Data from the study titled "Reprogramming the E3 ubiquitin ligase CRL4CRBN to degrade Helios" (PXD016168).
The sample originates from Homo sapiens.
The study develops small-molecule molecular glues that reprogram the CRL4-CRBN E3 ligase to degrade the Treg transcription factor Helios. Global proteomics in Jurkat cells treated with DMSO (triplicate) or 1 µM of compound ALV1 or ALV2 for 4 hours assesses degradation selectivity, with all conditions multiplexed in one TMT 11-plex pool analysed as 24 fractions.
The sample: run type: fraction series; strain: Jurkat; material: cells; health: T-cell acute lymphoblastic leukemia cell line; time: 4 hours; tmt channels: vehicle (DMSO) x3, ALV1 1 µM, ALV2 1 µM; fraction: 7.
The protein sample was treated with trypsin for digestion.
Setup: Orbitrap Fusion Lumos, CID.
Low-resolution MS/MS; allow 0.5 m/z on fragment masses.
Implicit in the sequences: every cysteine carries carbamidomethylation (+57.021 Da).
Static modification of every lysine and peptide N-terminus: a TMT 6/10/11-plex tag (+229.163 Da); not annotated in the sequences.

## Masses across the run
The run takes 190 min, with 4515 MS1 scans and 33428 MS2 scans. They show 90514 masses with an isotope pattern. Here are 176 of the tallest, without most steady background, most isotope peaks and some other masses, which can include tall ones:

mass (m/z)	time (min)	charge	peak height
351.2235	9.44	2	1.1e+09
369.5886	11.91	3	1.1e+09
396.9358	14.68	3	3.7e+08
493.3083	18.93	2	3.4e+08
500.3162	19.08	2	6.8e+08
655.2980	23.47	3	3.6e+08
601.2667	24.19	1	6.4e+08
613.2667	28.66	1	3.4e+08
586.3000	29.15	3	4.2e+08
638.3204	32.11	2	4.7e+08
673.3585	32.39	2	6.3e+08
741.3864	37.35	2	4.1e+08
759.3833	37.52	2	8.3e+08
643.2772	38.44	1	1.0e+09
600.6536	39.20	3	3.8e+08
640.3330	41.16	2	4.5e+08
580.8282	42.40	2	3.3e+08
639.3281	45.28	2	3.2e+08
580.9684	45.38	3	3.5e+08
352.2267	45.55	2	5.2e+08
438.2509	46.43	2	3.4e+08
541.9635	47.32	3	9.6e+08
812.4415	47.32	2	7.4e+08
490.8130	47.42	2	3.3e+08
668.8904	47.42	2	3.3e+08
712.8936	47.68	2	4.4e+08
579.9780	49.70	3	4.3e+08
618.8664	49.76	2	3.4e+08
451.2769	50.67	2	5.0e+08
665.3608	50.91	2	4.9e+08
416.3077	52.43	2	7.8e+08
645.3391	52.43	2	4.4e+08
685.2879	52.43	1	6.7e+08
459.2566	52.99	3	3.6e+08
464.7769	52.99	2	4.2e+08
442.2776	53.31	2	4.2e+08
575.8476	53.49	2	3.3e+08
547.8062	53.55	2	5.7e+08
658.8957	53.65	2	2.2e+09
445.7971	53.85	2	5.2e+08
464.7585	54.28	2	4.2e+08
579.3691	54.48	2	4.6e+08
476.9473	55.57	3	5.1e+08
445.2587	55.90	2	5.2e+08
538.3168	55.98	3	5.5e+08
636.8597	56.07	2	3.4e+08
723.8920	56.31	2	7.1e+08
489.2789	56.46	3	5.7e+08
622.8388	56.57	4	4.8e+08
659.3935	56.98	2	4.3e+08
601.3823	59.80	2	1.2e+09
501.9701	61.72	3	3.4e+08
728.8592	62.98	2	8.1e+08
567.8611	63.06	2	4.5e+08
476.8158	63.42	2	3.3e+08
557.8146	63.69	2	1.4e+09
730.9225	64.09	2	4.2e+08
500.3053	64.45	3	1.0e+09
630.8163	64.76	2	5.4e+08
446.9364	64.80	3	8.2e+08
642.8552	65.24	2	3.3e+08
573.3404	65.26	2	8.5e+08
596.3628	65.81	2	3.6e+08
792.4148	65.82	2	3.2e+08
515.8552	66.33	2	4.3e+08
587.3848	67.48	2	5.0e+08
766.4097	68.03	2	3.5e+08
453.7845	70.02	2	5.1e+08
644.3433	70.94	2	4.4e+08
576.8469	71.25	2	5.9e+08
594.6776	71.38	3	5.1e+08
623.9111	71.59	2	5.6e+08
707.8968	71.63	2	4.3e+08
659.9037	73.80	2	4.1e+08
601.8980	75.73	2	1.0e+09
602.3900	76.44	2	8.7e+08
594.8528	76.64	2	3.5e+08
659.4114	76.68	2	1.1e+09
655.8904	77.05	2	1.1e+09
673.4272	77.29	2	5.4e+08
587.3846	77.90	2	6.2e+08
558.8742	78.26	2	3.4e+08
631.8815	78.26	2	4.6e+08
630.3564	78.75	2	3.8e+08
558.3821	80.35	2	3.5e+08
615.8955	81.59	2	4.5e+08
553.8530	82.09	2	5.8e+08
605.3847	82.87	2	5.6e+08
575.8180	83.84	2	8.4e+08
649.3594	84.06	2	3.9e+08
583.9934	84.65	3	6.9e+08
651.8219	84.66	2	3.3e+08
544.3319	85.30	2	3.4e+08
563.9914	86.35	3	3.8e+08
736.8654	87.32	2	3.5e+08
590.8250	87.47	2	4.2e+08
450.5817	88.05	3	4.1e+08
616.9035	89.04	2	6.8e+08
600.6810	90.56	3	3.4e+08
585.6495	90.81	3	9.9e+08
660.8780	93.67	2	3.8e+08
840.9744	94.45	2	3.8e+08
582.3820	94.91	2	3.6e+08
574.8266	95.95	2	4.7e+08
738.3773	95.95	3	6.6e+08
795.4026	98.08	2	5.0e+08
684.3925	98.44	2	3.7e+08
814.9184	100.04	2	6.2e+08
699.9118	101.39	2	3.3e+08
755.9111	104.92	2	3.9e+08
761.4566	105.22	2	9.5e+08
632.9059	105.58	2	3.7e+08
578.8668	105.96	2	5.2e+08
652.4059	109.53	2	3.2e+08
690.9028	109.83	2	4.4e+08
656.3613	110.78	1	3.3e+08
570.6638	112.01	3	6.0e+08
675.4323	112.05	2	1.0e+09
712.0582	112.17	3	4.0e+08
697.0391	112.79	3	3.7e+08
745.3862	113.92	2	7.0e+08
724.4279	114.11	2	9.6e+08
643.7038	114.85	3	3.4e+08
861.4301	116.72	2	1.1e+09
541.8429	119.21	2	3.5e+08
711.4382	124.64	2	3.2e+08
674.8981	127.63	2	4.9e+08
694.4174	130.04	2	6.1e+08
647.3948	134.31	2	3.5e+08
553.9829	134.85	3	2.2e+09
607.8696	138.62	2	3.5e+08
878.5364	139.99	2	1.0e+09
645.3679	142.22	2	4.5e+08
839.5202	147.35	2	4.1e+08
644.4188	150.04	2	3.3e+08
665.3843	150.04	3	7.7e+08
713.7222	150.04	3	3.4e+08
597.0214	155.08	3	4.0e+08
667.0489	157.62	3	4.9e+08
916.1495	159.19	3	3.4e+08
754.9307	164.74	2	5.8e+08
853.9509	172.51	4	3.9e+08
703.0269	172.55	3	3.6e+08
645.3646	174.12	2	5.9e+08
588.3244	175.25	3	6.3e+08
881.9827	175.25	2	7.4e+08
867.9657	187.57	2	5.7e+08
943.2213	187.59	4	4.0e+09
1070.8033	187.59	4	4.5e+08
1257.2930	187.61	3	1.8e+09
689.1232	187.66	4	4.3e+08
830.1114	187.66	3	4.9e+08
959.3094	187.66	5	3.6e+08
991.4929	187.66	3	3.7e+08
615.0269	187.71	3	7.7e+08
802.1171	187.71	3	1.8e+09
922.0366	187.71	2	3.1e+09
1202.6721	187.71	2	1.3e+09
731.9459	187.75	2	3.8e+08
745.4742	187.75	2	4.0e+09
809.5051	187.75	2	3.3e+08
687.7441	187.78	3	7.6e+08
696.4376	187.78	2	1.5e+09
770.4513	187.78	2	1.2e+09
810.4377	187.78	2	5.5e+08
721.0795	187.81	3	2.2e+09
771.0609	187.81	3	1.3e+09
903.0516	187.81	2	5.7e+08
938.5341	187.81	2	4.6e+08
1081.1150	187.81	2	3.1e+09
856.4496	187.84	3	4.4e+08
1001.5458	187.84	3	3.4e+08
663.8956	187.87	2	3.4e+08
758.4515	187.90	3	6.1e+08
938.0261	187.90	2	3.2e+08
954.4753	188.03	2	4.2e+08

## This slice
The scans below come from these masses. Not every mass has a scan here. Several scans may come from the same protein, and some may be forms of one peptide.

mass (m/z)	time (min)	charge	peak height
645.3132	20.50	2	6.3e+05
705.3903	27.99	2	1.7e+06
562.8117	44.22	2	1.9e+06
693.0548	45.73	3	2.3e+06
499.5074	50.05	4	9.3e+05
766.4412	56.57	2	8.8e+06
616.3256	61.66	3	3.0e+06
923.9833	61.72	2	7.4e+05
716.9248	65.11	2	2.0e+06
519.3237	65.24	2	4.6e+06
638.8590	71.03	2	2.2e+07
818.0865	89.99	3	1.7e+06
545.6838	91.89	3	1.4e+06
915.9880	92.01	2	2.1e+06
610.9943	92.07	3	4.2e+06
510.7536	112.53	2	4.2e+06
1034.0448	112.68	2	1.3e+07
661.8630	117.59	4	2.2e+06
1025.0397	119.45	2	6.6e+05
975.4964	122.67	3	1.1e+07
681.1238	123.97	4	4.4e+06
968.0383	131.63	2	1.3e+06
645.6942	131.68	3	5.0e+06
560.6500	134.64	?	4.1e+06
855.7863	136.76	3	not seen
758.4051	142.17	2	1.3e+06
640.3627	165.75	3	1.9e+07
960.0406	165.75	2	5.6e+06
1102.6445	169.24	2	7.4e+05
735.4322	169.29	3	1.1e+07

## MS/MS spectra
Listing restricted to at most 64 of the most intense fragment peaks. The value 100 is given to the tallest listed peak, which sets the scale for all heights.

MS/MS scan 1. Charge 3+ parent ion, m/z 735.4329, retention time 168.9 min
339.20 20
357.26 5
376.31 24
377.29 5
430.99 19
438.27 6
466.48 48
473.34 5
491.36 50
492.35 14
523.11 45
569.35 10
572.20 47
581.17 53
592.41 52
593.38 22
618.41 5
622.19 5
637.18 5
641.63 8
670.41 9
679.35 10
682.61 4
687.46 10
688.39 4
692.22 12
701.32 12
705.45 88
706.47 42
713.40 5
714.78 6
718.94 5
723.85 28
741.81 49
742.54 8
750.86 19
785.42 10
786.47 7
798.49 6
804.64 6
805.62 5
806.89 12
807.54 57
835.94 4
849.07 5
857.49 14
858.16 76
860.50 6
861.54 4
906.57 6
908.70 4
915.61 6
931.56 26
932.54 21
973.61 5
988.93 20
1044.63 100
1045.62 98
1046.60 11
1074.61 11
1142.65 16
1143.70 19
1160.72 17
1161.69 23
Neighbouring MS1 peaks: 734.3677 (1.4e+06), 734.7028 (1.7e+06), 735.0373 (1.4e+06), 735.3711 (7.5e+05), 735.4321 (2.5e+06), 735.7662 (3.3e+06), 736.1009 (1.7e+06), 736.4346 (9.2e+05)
Best hit: VTTSLEALPTGTVLTDK
Reliability: very strong
Could also be: none in contention
Protein: Serine/threonine-protein kinase VRK3 (VRK3, Q8IV63)
Fragment annotation:
376.31 → y1
377.29 → y1 M+1
430.99 → b6(2+)
466.48 → b7(2+)
473.34 → y2-18
491.36 → y2
492.35 → y2 M+1
523.11 → b8(2+)
581.17 → y9(2+)
592.41 → y3
593.38 → y3 M+1
618.41 → b4
687.46 → y4-18
701.32 → b12(2+)
705.45 → y4
706.47 → y4 M+1
713.40 → b5-18
750.86 → b13(2+)
804.64 → y5
806.89 → b14(2+)
857.49 → b15(2+)
860.50 → b6
861.54 → b6 M+1
931.56 → b7
1044.63 → b8
1142.65 → y9-18
1143.70 → y9-17
1160.72 → y9

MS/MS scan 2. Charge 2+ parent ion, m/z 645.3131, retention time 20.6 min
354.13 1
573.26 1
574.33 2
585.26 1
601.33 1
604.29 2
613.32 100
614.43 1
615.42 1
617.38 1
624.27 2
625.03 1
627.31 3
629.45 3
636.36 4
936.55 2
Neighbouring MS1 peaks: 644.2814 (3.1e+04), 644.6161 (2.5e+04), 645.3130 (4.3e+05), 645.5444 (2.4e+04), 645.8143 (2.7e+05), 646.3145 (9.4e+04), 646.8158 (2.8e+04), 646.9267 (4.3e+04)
Best hit: SGYCAM[Oxidation]ISR
Reliability: weak
Could also be: none in contention
Protein: Complex I intermediate-associated protein 30, mitochondrial (NDUFAF1, Q9Y375), if the peptide is right
Fragment annotation:
636.36 → parent-18(2+)

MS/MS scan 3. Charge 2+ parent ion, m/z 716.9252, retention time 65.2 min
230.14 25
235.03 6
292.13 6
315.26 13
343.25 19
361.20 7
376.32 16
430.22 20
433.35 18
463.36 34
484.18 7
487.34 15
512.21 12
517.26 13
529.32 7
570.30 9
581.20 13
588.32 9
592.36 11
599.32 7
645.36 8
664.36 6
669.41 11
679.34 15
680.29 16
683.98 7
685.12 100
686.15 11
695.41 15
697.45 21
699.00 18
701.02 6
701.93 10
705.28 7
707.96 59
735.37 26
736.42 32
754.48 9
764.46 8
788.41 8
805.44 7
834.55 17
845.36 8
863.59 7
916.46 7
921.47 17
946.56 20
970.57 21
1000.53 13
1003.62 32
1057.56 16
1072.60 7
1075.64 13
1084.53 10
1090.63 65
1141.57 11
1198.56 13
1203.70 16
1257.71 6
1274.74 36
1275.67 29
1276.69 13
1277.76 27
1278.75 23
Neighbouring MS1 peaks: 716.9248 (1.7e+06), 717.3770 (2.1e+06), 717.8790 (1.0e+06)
Best hit: LQVPSSESK
Reliability: very strong
Could also be: none in contention
Protein: RNA polymerase-associated protein RTF1 homolog (RTF1, Q92541)
Fragment annotation:
315.26 → a1
343.25 → b1
376.32 → y1
463.36 → y2
570.30 → b3
592.36 → y3
679.34 → y4
707.96 → parent-18(2+)
736.42 → b5-18
754.48 → b5
863.59 → y6
970.57 → b7
1057.56 → b8
1072.60 → y8-18
1090.63 → y8

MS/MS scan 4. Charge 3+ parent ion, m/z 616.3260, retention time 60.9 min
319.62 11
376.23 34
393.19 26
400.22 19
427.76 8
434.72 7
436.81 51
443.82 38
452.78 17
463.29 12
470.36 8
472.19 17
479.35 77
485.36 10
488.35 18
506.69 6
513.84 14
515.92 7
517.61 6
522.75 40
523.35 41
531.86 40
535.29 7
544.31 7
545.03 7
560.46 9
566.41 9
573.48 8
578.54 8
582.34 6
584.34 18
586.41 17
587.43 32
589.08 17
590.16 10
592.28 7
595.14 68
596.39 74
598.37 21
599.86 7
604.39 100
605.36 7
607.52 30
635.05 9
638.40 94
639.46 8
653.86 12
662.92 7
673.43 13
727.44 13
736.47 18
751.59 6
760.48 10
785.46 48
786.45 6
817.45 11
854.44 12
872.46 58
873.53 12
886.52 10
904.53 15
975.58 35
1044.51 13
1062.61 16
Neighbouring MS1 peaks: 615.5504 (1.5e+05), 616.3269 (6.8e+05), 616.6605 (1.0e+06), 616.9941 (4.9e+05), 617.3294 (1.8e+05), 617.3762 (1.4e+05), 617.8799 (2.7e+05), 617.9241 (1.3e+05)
Best hit: ALATSSGSASFDM[Oxidation]K
Reliability: very strong
Could also be: none in contention
Protein: Pseudouridine-5'-phosphatase (PUDP, Q08623)
Fragment annotation:
376.23 → y1
400.22 → b7-18(2+)
436.81 → y5(2+)
443.82 → b8-18(2+)
452.78 → b8(2+)
479.35 → b9-18(2+)
485.36 → b3
488.35 → b9(2+)
515.92 → y7(2+)
523.35 → y2
531.86 → b10(2+)
535.29 → y8-18(2+)
544.31 → y8(2+)
586.41 → b4
596.39 → b11-18(2+)
638.40 → y3
639.46 → y3 M+1
653.86 → b12-18(2+)
662.92 → b12(2+)
673.43 → b5
727.44 → b13-18(2+)
736.47 → b13(2+)
760.48 → b6
785.46 → y4
786.45 → y4 M+1
817.45 → b7
854.44 → y5-18
872.46 → y5
873.53 → y5 M+1
886.52 → b8-18
904.53 → b8
975.58 → b9
1062.61 → b10

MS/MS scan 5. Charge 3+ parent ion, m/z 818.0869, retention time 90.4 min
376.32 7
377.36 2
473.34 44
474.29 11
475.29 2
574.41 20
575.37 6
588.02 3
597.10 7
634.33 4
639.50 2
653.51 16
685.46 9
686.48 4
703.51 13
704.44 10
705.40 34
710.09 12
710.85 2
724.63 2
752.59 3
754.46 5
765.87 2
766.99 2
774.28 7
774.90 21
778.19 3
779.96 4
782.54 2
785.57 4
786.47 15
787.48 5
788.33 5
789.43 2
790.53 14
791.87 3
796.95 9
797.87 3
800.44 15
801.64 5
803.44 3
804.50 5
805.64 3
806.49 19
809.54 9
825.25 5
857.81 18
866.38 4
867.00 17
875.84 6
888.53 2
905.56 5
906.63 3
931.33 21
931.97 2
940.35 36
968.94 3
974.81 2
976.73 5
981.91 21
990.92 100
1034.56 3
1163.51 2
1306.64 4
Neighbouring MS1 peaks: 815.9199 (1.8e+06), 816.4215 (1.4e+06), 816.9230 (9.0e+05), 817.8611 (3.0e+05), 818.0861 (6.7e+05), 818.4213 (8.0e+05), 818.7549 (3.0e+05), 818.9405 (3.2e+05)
Best hit: HCASQYSELLETTETPK
Reliability: very strong
Could also be: none in contention
Protein: Bromodomain-containing protein 8 (BRD8, Q9H0E9)
Fragment annotation:
376.32 → y1
377.36 → y1 M+1
473.34 → y2
474.29 → y2 M+1
574.41 → y3
575.37 → y3 M+1
653.51 → b9(2+)
685.46 → b4 or y4-18
703.51 → y4
710.09 → b10(2+)
786.47 → y5-18
804.50 → y5
805.64 → y5 M+1
888.53 → y6-17
905.56 → y6
906.63 → y6 M+1
940.35 → b14(2+)
981.91 → b15-18(2+) or b15-17(2+)
990.92 → b15(2+)
1034.56 → y7

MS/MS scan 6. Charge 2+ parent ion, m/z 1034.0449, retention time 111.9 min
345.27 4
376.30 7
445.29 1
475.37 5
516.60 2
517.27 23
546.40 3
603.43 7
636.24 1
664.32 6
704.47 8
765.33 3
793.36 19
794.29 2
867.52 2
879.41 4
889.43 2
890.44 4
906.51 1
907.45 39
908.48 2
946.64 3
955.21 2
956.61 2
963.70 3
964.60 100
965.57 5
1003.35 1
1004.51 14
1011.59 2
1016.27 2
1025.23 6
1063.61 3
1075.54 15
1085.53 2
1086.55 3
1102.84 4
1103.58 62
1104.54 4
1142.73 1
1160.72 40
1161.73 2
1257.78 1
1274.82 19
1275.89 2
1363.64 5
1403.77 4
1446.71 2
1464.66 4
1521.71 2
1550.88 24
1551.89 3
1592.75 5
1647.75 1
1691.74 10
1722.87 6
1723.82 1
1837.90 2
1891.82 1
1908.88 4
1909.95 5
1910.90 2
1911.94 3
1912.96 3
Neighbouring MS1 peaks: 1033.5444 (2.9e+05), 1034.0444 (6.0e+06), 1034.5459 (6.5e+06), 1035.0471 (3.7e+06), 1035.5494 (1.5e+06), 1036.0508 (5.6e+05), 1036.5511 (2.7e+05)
Best hit: DGDFENPVPYTGAVK
Reliability: very strong
Could also be: none in contention
Protein: Endoplasmic reticulum resident protein 29 (ERP29, P30040)
Fragment annotation:
345.27 → b1
376.30 → y1
475.37 → y2
517.27 → b3
546.40 → y3
603.43 → y4
664.32 → b4
704.47 → y5
765.33 → a5
793.36 → b5
794.29 → b5 M+1
867.52 → y6
879.41 → a6
889.43 → b6-18
890.44 → b6-17
907.45 → b6
908.48 → b6 M+1
946.64 → y7-18
964.60 → y7
965.57 → y7 M+1
1004.51 → b7
1025.23 → parent-18(2+)
1063.61 → y8
1075.54 → a8
1085.53 → b8-18
1086.55 → b8-17
1103.58 → b8
1104.54 → b8 M+1
1142.73 → y9-18
1160.72 → y9
1161.73 → y9 M+1
1274.82 → y10
1275.89 → y10 M+1
1363.64 → b10
1403.77 → y11
1446.71 → b11-18
1464.66 → b11
1521.71 → b12
1550.88 → y12
1551.89 → y12 M+1
1592.75 → b13
1691.74 → b14
1722.87 → y14
1723.82 → y14 M+1

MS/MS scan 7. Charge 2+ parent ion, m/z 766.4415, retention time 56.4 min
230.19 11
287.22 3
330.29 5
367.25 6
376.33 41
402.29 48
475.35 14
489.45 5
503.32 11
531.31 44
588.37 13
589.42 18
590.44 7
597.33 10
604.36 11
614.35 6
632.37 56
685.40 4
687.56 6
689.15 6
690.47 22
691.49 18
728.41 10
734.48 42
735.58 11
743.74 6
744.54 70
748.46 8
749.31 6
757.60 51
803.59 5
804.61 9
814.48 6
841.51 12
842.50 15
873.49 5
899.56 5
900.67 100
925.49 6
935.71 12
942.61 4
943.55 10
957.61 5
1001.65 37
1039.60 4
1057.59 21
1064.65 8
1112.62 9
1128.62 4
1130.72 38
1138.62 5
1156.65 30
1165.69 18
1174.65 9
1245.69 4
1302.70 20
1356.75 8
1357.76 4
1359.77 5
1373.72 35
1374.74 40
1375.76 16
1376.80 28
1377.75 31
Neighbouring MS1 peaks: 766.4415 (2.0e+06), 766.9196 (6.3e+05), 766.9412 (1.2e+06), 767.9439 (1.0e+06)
Best hit: GDETPLTNVK
Reliability: very strong
Could also be: none in contention
Protein: Bromodomain-containing protein 8 (BRD8, Q9H0E9)
Fragment annotation:
287.22 → b1
376.33 → y1
402.29 → b2
475.35 → y2
503.32 → a3
531.31 → b3
589.42 → y3
590.44 → y3 M+1
604.36 → a4
614.35 → b4-18
632.37 → b4
690.47 → y4
757.60 → parent-18(2+)
803.59 → y5
814.48 → a6
842.50 → b6
900.67 → y6
925.49 → b7-18
943.55 → b7
1001.65 → y7
1039.60 → b8-18
1057.59 → b8
1112.62 → y8-18
1128.62 → a9
1130.72 → y8
1138.62 → b9-18
1156.65 → b9
1245.69 → y9

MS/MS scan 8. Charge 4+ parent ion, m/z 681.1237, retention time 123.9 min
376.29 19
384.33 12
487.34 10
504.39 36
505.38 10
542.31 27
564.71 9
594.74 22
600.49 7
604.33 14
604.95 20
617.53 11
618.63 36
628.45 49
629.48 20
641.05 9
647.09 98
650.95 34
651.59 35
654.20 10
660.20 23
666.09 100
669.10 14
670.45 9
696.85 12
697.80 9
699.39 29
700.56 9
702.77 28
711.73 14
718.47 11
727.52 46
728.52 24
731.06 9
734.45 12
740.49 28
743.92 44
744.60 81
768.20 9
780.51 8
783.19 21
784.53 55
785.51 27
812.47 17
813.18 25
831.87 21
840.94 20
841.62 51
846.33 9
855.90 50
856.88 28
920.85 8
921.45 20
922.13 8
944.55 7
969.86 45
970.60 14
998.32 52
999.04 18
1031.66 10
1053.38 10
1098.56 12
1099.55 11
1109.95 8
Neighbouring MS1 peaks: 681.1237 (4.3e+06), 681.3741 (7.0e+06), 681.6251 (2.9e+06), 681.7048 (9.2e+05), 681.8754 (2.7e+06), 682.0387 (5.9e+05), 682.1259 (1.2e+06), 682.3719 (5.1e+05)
Best hit: PGPFVGPCGHWIRPSETLQK
Reliability: very strong
Could also be: none in contention
Protein: Serine/threonine-protein kinase VRK3 (VRK3, Q8IV63)
Fragment annotation:
376.29 → y1
384.33 → b2
487.34 → y2-17
504.39 → y2
505.38 → y2 M+1
542.31 → y11(3+)
617.53 → y3
618.63 → b10(2+)
628.45 → b4
629.48 → b4 M+1
647.09 → y14(3+)
650.95 → y9(2+)
666.09 → y15(3+)
711.73 → b11(2+)
718.47 → y4
727.52 → b5
728.52 → b5 M+1
743.92 → y10(2+)
768.20 → b12(2+)
780.51 → y18(3+)
784.53 → b6
785.51 → b6 M+1
812.47 → y11(2+)
840.94 → y12(2+)
846.33 → b13(2+)
921.45 → y13(2+)
969.86 → y14(2+)
998.32 → y15(2+)
1031.66 → y7
1053.38 → b17(2+)
1098.56 → b9
1109.95 → b18(2+)

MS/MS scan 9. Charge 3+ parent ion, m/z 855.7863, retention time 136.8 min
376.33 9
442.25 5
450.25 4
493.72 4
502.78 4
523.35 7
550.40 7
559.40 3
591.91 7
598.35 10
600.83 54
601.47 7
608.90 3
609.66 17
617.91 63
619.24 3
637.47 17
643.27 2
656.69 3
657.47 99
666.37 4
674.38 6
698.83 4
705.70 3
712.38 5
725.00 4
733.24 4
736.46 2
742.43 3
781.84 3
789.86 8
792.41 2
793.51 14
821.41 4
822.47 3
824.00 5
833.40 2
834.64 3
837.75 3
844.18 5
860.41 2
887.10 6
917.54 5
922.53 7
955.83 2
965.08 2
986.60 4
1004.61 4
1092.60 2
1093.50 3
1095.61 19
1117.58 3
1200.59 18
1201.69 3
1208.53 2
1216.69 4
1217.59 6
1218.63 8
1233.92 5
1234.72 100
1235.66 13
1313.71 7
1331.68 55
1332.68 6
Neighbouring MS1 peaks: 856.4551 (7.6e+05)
Best hit: VEGEDTGSLTIPSQEGVNFK
Reliability: very strong
Could also be: none in contention
Protein: Zinc finger protein 180 (ZNF180, Q9UJW8)
Fragment annotation:
376.33 → y1
523.35 → y2
600.83 → b10-18(2+)
609.66 → b10(2+)
617.91 → y9(2+)
637.47 → y3
657.47 → b11-18(2+)
674.38 → y10(2+)
725.00 → y11(2+)
736.46 → y4
793.51 → y5
860.41 → b6
887.10 → b15(2+)
917.54 → b7
922.53 → y6
965.08 → b17(2+)
1004.61 → b8
1095.61 → b19(2+)
1117.58 → b9
1200.59 → b10-18
1201.69 → b10-18 M+1
1216.69 → y9-18
1218.63 → b10
1234.72 → y9
1235.66 → y9 M+1
1313.71 → b11-18
1331.68 → b11
1332.68 → b11 M+1

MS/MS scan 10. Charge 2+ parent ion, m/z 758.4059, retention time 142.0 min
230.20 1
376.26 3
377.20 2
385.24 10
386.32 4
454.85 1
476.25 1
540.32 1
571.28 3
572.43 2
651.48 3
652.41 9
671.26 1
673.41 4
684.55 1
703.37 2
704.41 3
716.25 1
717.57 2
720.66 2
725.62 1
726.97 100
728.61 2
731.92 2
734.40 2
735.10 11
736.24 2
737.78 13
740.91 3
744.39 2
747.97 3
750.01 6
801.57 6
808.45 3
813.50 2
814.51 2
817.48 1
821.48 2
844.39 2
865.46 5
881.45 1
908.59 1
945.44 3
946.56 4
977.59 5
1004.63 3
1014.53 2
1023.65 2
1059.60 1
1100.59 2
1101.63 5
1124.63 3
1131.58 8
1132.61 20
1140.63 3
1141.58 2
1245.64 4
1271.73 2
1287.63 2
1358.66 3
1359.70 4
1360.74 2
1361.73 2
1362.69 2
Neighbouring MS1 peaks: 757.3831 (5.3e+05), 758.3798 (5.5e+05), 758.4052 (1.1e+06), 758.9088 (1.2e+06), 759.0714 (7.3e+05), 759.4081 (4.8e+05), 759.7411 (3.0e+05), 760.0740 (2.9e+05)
Best hit: WSAELEADLPR
Reliability: strong
Could also be: none in contention
Protein: tRNA wybutosine-synthesizing protein 2 homolog (TRMT12, Q53H54)
Fragment annotation:
385.24 → y3
386.32 → y3 M+1
571.28 → y5
703.37 → b4
945.44 → b6
1131.58 → b8

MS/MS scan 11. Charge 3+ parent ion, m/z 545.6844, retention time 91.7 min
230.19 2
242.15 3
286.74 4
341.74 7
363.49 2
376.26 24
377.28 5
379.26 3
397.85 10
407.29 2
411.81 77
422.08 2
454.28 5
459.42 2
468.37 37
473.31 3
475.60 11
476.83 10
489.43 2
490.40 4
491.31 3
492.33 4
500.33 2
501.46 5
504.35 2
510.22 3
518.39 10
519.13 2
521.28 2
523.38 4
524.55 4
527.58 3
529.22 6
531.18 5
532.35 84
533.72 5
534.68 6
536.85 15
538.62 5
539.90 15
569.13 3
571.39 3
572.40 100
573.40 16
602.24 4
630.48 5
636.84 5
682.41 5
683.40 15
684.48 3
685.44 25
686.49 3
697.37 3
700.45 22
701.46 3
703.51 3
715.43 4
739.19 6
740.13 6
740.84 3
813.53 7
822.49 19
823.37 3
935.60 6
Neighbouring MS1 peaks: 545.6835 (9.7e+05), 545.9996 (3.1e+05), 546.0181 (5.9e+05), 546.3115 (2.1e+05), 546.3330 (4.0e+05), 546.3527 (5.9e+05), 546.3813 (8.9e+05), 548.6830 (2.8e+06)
Best hit: TQILHIQPVK
Reliability: very strong
Could also be: none in contention
Protein: tRNA wybutosine-synthesizing protein 2 homolog (TRMT12, Q53H54)
Fragment annotation:
376.26 → y1
377.28 → y1 M+1
407.29 → y5(2+)
411.81 → b5(2+)
468.37 → b6(2+)
475.60 → y6(2+)
532.35 → y7(2+) or b7(2+)
539.90 → parent-18(3+)
572.40 → y3 or b3
630.48 → b9(2+)
682.41 → y4-18
683.40 → y4-17
684.48 → y4-17 M+1
685.44 → b4
686.49 → b4 M+1
700.45 → y4
701.46 → y4 M+1
813.53 → y5
822.49 → b5
823.37 → b5 M+1
935.60 → b6

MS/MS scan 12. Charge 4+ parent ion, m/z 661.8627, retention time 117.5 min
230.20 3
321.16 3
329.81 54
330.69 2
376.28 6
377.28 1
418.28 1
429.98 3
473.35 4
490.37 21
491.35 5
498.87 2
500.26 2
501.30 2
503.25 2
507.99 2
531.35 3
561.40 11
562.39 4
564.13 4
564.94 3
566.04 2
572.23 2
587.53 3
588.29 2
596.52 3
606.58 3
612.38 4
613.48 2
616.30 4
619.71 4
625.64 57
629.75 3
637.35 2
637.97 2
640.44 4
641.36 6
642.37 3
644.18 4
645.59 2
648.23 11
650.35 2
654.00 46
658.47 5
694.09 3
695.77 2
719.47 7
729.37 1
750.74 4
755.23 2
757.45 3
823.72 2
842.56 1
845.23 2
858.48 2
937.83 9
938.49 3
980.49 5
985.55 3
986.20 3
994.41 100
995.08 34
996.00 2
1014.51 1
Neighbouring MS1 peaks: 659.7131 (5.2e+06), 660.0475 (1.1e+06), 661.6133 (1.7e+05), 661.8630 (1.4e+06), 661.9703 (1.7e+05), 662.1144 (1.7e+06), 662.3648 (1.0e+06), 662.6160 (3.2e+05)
Best hit: GLPDMDSSILIHHNGGIPANK
Reliability: very strong
Could also be: none in contention
Protein: Macoilin (MACO1, Q8N5G2)
Fragment annotation:
329.81 → y4(2+)
376.28 → y1
377.28 → y1 M+1
490.37 → y2
491.35 → y2 M+1
561.40 → y3
562.39 → y3 M+1
612.38 → b4
625.64 → b16(3+)
637.35 → y10(2+)
640.44 → y4-18
658.47 → y4
694.09 → y11(2+)
858.48 → b6
937.83 → b16(2+)
994.41 → b17(2+)

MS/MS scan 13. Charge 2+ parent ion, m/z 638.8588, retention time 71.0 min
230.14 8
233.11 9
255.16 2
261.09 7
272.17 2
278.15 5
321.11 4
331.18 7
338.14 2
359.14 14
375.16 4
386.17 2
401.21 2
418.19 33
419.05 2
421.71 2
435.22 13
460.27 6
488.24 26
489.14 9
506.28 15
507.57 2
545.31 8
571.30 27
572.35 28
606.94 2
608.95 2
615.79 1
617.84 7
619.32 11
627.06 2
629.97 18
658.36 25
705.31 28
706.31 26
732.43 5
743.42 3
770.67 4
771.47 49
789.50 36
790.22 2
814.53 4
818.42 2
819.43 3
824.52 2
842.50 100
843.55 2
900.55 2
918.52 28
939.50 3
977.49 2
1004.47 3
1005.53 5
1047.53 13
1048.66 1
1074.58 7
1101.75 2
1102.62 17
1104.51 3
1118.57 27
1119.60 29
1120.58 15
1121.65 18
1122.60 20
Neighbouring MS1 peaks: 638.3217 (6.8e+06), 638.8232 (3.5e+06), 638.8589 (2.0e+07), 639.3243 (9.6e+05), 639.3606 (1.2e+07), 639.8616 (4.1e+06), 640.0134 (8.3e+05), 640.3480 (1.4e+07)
Best hit: EEGLLAPYR
Reliability: very strong
Could also be: none in contention
Protein: Peroxisomal membrane protein PMP34 (SLC25A17, O43808)
Fragment annotation:
321.11 → y2-17
331.18 → a1
359.14 → b1
418.19 → y3-17
419.05 → y3-17 M+1
435.22 → y3
460.27 → a2
488.24 → b2
489.14 → b2 M+1
506.28 → y4
545.31 → b3
619.32 → y5
629.97 → parent-18(2+)
658.36 → b4
732.43 → y6
743.42 → a5
771.47 → b5
789.50 → y7
814.53 → a6
824.52 → b6-18
842.50 → b6
843.55 → b6 M+1
918.52 → y8
939.50 → b7
1074.58 → a8
1102.62 → b8

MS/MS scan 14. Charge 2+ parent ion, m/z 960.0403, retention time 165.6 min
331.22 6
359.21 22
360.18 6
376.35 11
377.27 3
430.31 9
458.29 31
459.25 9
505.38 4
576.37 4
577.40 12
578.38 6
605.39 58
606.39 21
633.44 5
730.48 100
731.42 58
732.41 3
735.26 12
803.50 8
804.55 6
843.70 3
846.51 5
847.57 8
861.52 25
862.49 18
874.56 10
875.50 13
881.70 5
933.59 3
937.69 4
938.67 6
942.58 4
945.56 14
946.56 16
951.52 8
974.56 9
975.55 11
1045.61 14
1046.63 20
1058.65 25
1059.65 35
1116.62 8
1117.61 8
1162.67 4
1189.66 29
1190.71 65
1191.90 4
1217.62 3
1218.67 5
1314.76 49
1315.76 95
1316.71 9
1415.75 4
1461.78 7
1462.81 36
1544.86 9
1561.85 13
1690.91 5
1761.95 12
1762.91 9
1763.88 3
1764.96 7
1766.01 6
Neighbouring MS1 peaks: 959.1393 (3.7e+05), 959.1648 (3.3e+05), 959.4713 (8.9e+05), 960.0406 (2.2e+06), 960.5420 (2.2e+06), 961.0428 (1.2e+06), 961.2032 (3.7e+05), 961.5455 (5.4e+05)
Best hit: EVFPTAALMPGAEK
Reliability: very strong
Could also be: none in contention
Protein: Pseudouridine-5'-phosphatase (PUDP, Q08623)
Fragment annotation:
331.22 → a1
359.21 → b1
360.18 → b1 M+1
376.35 → y1
377.27 → y1 M+1
430.31 → a2
458.29 → b2
459.25 → b2 M+1
505.38 → y2
576.37 → y3
577.40 → a3
605.39 → b3
606.39 → b3 M+1
633.44 → y4
730.48 → y5
731.42 → y5 M+1
803.50 → b5
846.51 → a6
861.52 → y6
874.56 → b6
945.56 → b7
974.56 → y7
1045.61 → y8
1058.65 → b8
1116.62 → y9
1189.66 → b9
1217.62 → y10
1314.76 → y11
1315.76 → a11
1461.78 → y12

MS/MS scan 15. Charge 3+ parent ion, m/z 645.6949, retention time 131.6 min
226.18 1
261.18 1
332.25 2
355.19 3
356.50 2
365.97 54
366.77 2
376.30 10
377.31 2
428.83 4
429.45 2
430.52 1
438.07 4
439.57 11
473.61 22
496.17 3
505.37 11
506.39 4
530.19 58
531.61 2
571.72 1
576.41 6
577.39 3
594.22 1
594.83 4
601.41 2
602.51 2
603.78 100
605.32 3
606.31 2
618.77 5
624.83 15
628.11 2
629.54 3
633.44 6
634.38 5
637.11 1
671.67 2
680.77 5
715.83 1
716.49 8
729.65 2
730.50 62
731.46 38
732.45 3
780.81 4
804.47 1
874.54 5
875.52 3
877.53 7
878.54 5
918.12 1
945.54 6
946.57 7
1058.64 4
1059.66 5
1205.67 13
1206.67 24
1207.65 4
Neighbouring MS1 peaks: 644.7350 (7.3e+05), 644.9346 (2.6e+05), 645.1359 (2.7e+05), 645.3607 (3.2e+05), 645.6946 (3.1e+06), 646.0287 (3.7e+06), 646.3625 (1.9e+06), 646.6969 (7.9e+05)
Relative to scan 14, the neutral mass is about 16.00 Da heavier. Recurring here: scan 14's b6, b7, b8, y1, y2, y3, y4 and y5. Moved by the same mass: scan 14's b9 to 1205.67, y6 to 877.53.
Best hit: EVFPTAALM[Oxidation]PGAEK
Reliability: very strong
Could also be: none in contention
Protein: Pseudouridine-5'-phosphatase (PUDP, Q08623)
Fragment annotation:
365.97 → y5(2+)
376.30 → y1
377.31 → y1 M+1
439.57 → y6(2+)
473.61 → b7(2+)
505.37 → y2
506.39 → y2 M+1
530.19 → b8(2+)
531.61 → y8(2+)
576.41 → y3
603.78 → b9(2+)
605.32 → b3
606.31 → b3 M+1
633.44 → y4
730.50 → y5
731.46 → y5 M+1
874.54 → b6
875.52 → b6 M+1
877.53 → y6
878.54 → y6 M+1
945.54 → b7
1058.64 → b8
1205.67 → b9

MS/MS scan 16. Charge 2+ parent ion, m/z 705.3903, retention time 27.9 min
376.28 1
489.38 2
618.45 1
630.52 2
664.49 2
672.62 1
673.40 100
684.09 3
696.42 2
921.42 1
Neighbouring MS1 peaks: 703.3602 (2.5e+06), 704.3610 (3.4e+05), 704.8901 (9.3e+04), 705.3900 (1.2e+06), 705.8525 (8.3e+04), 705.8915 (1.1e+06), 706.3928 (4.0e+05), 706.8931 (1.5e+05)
Best hit: SQAM[Oxidation]EELK
Reliability: moderate
Could also be: SVNM[Oxidation]DELK, very weak
The fragments do not clearly separate these candidates.
Protein: RNA polymerase-associated protein RTF1 homolog (RTF1, Q92541), if the peptide is right
Fragment annotation for the leading candidate:
376.28 → y1
489.38 → y2
618.45 → y3
696.42 → parent-18(2+)
921.42 → b6

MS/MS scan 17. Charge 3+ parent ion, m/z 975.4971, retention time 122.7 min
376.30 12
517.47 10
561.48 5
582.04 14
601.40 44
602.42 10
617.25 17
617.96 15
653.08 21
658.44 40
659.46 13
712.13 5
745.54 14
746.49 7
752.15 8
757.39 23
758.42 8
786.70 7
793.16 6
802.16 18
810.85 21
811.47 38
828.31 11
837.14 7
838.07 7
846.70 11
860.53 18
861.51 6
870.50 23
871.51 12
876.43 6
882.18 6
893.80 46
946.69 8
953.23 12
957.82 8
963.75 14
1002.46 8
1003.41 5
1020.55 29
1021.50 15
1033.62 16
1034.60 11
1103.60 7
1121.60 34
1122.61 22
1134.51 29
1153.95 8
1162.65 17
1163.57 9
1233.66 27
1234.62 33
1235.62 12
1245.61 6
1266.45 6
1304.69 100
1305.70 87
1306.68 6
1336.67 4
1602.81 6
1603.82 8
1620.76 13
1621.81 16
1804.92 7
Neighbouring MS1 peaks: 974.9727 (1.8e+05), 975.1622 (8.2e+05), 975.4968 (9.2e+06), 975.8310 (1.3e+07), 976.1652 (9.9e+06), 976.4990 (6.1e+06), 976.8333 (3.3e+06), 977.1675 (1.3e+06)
Best hit: DNQGILYEAAPTSTLTCDSGPQK
Reliability: very strong
Could also be: none in contention
Protein: Serine/threonine-protein kinase VRK3 (VRK3, Q8IV63)
Fragment annotation:
376.30 → y1
517.47 → b7(2+)
561.48 → y8(2+)
582.04 → b8(2+)
601.40 → y3
602.42 → y3 M+1
617.96 → y9(2+)
653.08 → b10(2+)
658.44 → y4
659.46 → y4 M+1
712.13 → y11(2+)
745.54 → y5
746.49 → y5 M+1
752.15 → b12(2+)
757.39 → b5
758.42 → b5 M+1
802.16 → y13-18(2+)
810.85 → y13(2+)
837.14 → b14-18(2+)
846.70 → y14(2+)
860.53 → y6
861.51 → y6 M+1
870.50 → b6
871.51 → b6 M+1
882.18 → y15(2+)
893.80 → b15-18(2+)
946.69 → y16(2+)
953.23 → b16(2+)
1002.46 → y7-18
1003.41 → y7-18 M+1
1020.55 → y7
1021.50 → y7 M+1
1033.62 → b7
1034.60 → b7 M+1
1103.60 → y8-18
1121.60 → y8
1122.61 → y8 M+1
1162.65 → b8
1163.57 → b8 M+1
1233.66 → b9 or y21(2+)
1234.62 → y9
1235.62 → y9 M+1
1304.69 → b10
1305.70 → b10 M+1
1602.81 → y13-18
1603.82 → y13-17
1620.76 → y13
1621.81 → y13 M+1

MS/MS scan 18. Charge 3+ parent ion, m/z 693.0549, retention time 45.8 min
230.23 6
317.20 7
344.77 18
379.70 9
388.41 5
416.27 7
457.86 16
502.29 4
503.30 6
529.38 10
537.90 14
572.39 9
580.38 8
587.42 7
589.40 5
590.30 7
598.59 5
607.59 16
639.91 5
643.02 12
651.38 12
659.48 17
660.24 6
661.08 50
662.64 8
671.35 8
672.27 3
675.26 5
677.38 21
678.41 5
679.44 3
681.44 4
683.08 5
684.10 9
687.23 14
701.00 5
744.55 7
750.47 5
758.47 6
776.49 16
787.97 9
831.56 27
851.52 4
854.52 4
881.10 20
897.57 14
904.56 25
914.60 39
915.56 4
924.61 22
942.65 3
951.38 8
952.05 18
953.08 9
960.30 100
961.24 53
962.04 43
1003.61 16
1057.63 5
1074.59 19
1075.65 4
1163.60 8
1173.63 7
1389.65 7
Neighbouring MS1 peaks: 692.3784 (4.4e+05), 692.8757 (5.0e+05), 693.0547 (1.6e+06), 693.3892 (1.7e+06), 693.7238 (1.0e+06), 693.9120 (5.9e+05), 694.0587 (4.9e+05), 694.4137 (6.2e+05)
Best hit: SVSSSVQVCPEVGKR
Reliability: very strong
Could also be: none in contention
Protein: Putative RNA polymerase II subunit B1 CTD phosphatase RPAP2 (RPAP2, Q8IXW5)
Fragment annotation:
317.20 → b1
344.77 → y4(2+)
388.41 → a2
416.27 → b2
457.86 → y6(2+)
502.29 → b8(2+)
503.30 → b3
537.90 → y7(2+)
572.39 → b4-18 or y3-17
587.42 → y8(2+)
589.40 → y3
590.30 → b4
651.38 → y9(2+)
659.48 → b5-18
677.38 → b5
678.41 → b5 M+1
687.23 → parent-18(3+)
701.00 → y10(2+)
744.55 → y11(2+)
758.47 → b6-18
776.49 → b6
787.97 → y12(2+)
831.56 → y13(2+)
881.10 → y14(2+)
897.57 → y6-17
904.56 → b7
914.60 → y6
915.56 → y6 M+1
952.05 → b14(2+)
1003.61 → b8
1057.63 → y7-17
1074.59 → y7
1075.65 → y7 M+1
1163.60 → b9
1173.63 → y8
1389.65 → b11

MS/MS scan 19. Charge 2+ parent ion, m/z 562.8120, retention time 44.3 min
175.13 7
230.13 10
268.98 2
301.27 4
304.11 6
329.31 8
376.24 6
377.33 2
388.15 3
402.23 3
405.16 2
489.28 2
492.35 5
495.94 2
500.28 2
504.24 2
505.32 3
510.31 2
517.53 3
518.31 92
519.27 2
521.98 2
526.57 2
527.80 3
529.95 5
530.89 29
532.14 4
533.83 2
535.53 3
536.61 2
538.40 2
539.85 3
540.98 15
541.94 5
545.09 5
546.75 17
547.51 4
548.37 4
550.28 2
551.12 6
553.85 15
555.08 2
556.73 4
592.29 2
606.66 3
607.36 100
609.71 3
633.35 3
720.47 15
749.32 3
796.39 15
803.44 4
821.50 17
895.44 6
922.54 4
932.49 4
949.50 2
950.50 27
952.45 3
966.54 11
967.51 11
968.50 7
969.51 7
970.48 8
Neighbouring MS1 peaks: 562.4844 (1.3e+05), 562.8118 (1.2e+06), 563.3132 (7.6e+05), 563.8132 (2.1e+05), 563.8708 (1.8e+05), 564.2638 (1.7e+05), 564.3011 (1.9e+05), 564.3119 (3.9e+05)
Best hit: VYDITER
Reliability: very strong
Could also be: none in contention
Protein: Putative RNA polymerase II subunit B1 CTD phosphatase RPAP2 (RPAP2, Q8IXW5)
Fragment annotation:
175.13 → y1
301.27 → a1
304.11 → y2
329.31 → b1
405.16 → y3
492.35 → b2
500.28 → y4-18
518.31 → y4
519.27 → y4 M+1
553.85 → parent-18(2+)
607.36 → b3
633.35 → y5
720.47 → b4
796.39 → y6
803.44 → b5-18
821.50 → b5
922.54 → a6
932.49 → b6-18
950.50 → b6

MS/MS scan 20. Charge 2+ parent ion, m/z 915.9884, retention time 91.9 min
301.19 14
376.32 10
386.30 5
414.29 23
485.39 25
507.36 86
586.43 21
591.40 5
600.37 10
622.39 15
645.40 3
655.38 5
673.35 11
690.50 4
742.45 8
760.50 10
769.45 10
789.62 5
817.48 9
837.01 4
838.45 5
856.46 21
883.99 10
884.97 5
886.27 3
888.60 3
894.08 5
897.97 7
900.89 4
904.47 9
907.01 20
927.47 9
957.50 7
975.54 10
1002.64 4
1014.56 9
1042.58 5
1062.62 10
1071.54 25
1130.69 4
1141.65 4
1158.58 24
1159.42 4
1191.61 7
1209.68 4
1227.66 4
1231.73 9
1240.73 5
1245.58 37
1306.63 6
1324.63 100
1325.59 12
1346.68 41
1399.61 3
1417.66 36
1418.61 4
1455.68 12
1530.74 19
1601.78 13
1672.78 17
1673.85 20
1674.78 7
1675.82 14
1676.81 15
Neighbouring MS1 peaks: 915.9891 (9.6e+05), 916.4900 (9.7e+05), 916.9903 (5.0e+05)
Against scan 4, this peptide measures about 15.99 Da lighter. Shared peaks include that scan's b4, b5, b6, b7, b8, b9, b10 and y1. Moved by the same mass: that scan's y2 to 507.36, y3 to 622.39, y4 to 769.45, y5 to 856.46.
Best hit: ALATSSGSASFDMK
Reliability: very strong
Could also be: none in contention
Protein: Pseudouridine-5'-phosphatase (PUDP, Q08623)
Fragment annotation:
301.19 → b1
376.32 → y1
386.30 → a2
414.29 → b2
485.39 → b3
507.36 → y2
586.43 → b4
622.39 → y3
645.40 → a5
655.38 → b5-18
673.35 → b5
742.45 → b6-18
760.50 → b6
769.45 → y4
817.48 → b7
838.45 → y5-18
856.46 → y5
904.47 → b8
907.01 → parent-18(2+)
927.47 → y6
957.50 → b9-18
975.54 → b9
1014.56 → y7
1062.62 → b10
1071.54 → y8
1141.65 → y9-17
1158.58 → y9
1159.42 → y9 M+1
1191.61 → b11-18
1209.68 → b11
1227.66 → y10-18
1245.58 → y10
1306.63 → b12-18
1324.63 → b12
1325.59 → b12 M+1
1346.68 → y11
1399.61 → y12-18
1417.66 → y12
1418.61 → y12 M+1
1455.68 → b13
1530.74 → y13

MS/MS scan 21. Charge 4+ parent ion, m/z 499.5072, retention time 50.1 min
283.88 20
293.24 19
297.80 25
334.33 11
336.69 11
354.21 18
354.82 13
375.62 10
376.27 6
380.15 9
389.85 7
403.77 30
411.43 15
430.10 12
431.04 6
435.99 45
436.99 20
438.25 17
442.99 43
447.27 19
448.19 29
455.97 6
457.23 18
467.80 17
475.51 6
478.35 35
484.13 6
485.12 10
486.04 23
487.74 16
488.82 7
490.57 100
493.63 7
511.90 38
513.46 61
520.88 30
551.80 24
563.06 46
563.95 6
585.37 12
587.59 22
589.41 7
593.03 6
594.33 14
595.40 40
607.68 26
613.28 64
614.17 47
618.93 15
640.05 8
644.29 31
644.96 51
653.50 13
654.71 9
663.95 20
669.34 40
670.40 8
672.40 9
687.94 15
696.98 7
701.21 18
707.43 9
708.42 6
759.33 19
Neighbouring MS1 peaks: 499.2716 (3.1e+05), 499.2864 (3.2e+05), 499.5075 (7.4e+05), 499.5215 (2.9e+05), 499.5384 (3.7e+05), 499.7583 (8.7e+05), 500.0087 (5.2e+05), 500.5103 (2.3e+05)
Best hit: INPDHSFPVSSHCLR
Reliability: very strong
Could also be: none in contention
Protein: MAU2 chromatid cohesion factor homolog (MAU2, Q9Y6X3)
Fragment annotation:
403.77 → b5(2+)
442.99 → y11(3+)
447.27 → b6(2+)
448.19 → y3
457.23 → b2
478.35 → y8(2+)
520.88 → b7(2+)
551.80 → y9(2+) or y14(3+)
585.37 → y4
595.40 → y10(2+)
618.93 → b9(2+)
663.95 → y11(2+)
669.34 → b4
670.40 → b4 M+1
672.40 → y5
696.98 → b11-18(2+)
759.33 → y6

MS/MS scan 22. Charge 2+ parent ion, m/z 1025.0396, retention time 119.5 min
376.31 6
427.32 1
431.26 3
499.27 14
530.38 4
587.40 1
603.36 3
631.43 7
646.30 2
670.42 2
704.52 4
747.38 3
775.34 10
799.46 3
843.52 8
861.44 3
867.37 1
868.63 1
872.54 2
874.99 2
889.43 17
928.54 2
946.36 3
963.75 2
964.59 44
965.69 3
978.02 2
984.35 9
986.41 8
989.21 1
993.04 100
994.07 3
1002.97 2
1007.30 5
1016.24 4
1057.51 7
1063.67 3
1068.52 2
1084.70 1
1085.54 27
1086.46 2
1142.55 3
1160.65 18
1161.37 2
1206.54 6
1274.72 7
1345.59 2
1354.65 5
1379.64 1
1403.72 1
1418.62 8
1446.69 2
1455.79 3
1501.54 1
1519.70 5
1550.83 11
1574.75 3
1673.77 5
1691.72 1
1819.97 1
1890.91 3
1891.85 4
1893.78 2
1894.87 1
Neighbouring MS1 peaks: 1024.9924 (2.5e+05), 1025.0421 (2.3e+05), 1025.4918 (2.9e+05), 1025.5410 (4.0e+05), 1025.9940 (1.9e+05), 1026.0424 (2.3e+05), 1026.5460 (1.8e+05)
Best hit: DGD[Dehydrated]FENPVPYTGAVK
Reliability: weak
Could also be: D[Dehydrated]GDFENPVPYTGAVK, weak
The site of the modification is ambiguous.
Protein: Endoplasmic reticulum resident protein 29 (ERP29, P30040)
Fragment annotation for the leading candidate:
376.31 → y1
499.27 → b3
603.36 → y4
646.30 → b4
704.52 → y5
747.38 → a5
775.34 → b5
861.44 → a6
889.43 → b6
964.59 → y7
965.69 → y7 M+1
986.41 → b7
1016.24 → parent-18(2+)
1057.51 → a8
1063.67 → y8
1068.52 → b8-17
1085.54 → b8
1086.46 → b8 M+1
1142.55 → y9-18
1160.65 → y9
1274.72 → y10
1345.59 → b10
1418.62 → a11
1446.69 → b11
1550.83 → y12
1574.75 → b13
1673.77 → b14

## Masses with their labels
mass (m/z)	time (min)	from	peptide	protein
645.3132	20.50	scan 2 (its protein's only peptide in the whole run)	SGYCAM[Oxidation]ISR (uncertain)	NDUFAF1, if the peptide is right (rests on one peptide)
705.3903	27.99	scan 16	SQAM[Oxidation]EELK (uncertain)	RTF1, if the peptide is right
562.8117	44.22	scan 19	VYDITER	RPAP2
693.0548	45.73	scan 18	SVSSSVQVCPEVGKR	RPAP2
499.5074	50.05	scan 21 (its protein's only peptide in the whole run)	INPDHSFPVSSHCLR	MAU2 (rests on one peptide)
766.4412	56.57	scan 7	GDETPLTNVK	BRD8
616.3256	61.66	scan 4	ALATSSGSASFDM[Oxidation]K	PUDP
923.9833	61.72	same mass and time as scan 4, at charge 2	ALATSSGSASFDM[Oxidation]K	PUDP
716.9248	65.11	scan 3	LQVPSSESK	RTF1
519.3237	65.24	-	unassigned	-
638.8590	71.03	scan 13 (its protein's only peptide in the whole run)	EEGLLAPYR	SLC25A17 (rests on one peptide)
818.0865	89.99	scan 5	HCASQYSELLETTETPK	BRD8
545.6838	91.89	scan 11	TQILHIQPVK	TRMT12
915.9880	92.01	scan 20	ALATSSGSASFDMK	PUDP
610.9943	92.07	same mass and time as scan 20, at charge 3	ALATSSGSASFDMK	PUDP
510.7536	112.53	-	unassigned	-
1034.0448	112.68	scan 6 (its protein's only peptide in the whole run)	DGDFENPVPYTGAVK	ERP29 (rests on one peptide)
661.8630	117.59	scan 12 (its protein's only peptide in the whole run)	GLPDMDSSILIHHNGGIPANK	MACO1 (rests on one peptide)
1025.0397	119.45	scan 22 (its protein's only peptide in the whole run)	DGD[Dehydrated]FENPVPYTGAVK (site uncertain)	ERP29 (rests on one peptide)
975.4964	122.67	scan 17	DNQGILYEAAPTSTLTCDSGPQK	VRK3
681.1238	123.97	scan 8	PGPFVGPCGHWIRPSETLQK	VRK3
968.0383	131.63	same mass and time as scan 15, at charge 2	EVFPTAALM[Oxidation]PGAEK	PUDP
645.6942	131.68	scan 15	EVFPTAALM[Oxidation]PGAEK	PUDP
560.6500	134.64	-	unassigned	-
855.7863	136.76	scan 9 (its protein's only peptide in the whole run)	VEGEDTGSLTIPSQEGVNFK	ZNF180 (rests on one peptide)
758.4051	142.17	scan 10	WSAELEADLPR	TRMT12
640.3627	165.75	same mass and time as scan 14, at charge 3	EVFPTAALMPGAEK	PUDP
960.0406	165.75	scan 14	EVFPTAALMPGAEK	PUDP
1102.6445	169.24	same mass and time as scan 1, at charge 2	VTTSLEALPTGTVLTDK	VRK3
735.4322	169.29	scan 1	VTTSLEALPTGTVLTDK	VRK3

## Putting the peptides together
- Scans 1, 8 and 17: 3 peptides of Serine/threonine-protein kinase VRK3 (VRK3, Q8IV63). These scans cover residues 145-161, 175-197 and 411-430 of its 474 residues.
- Scans 4, 14, 15 and 20: 2 peptides of Pseudouridine-5'-phosphatase (PUDP, Q08623). These scans cover residues 84-97 and 110-123 of its 228 residues.
- Scans 5 and 7: 2 peptides of Bromodomain-containing protein 8 (BRD8, Q9H0E9). These scans cover residues 63-79 and 566-575 of its 1235 residues.
- Scans 10 and 11: 2 peptides of tRNA wybutosine-synthesizing protein 2 homolog (TRMT12, Q53H54). These scans cover residues 122-132 and 417-426 of its 448 residues.
- Scans 18 and 19: 2 peptides of Putative RNA polymerase II subunit B1 CTD phosphatase RPAP2 (RPAP2, Q8IXW5). These scans cover residues 126-132 and 350-364 of its 612 residues.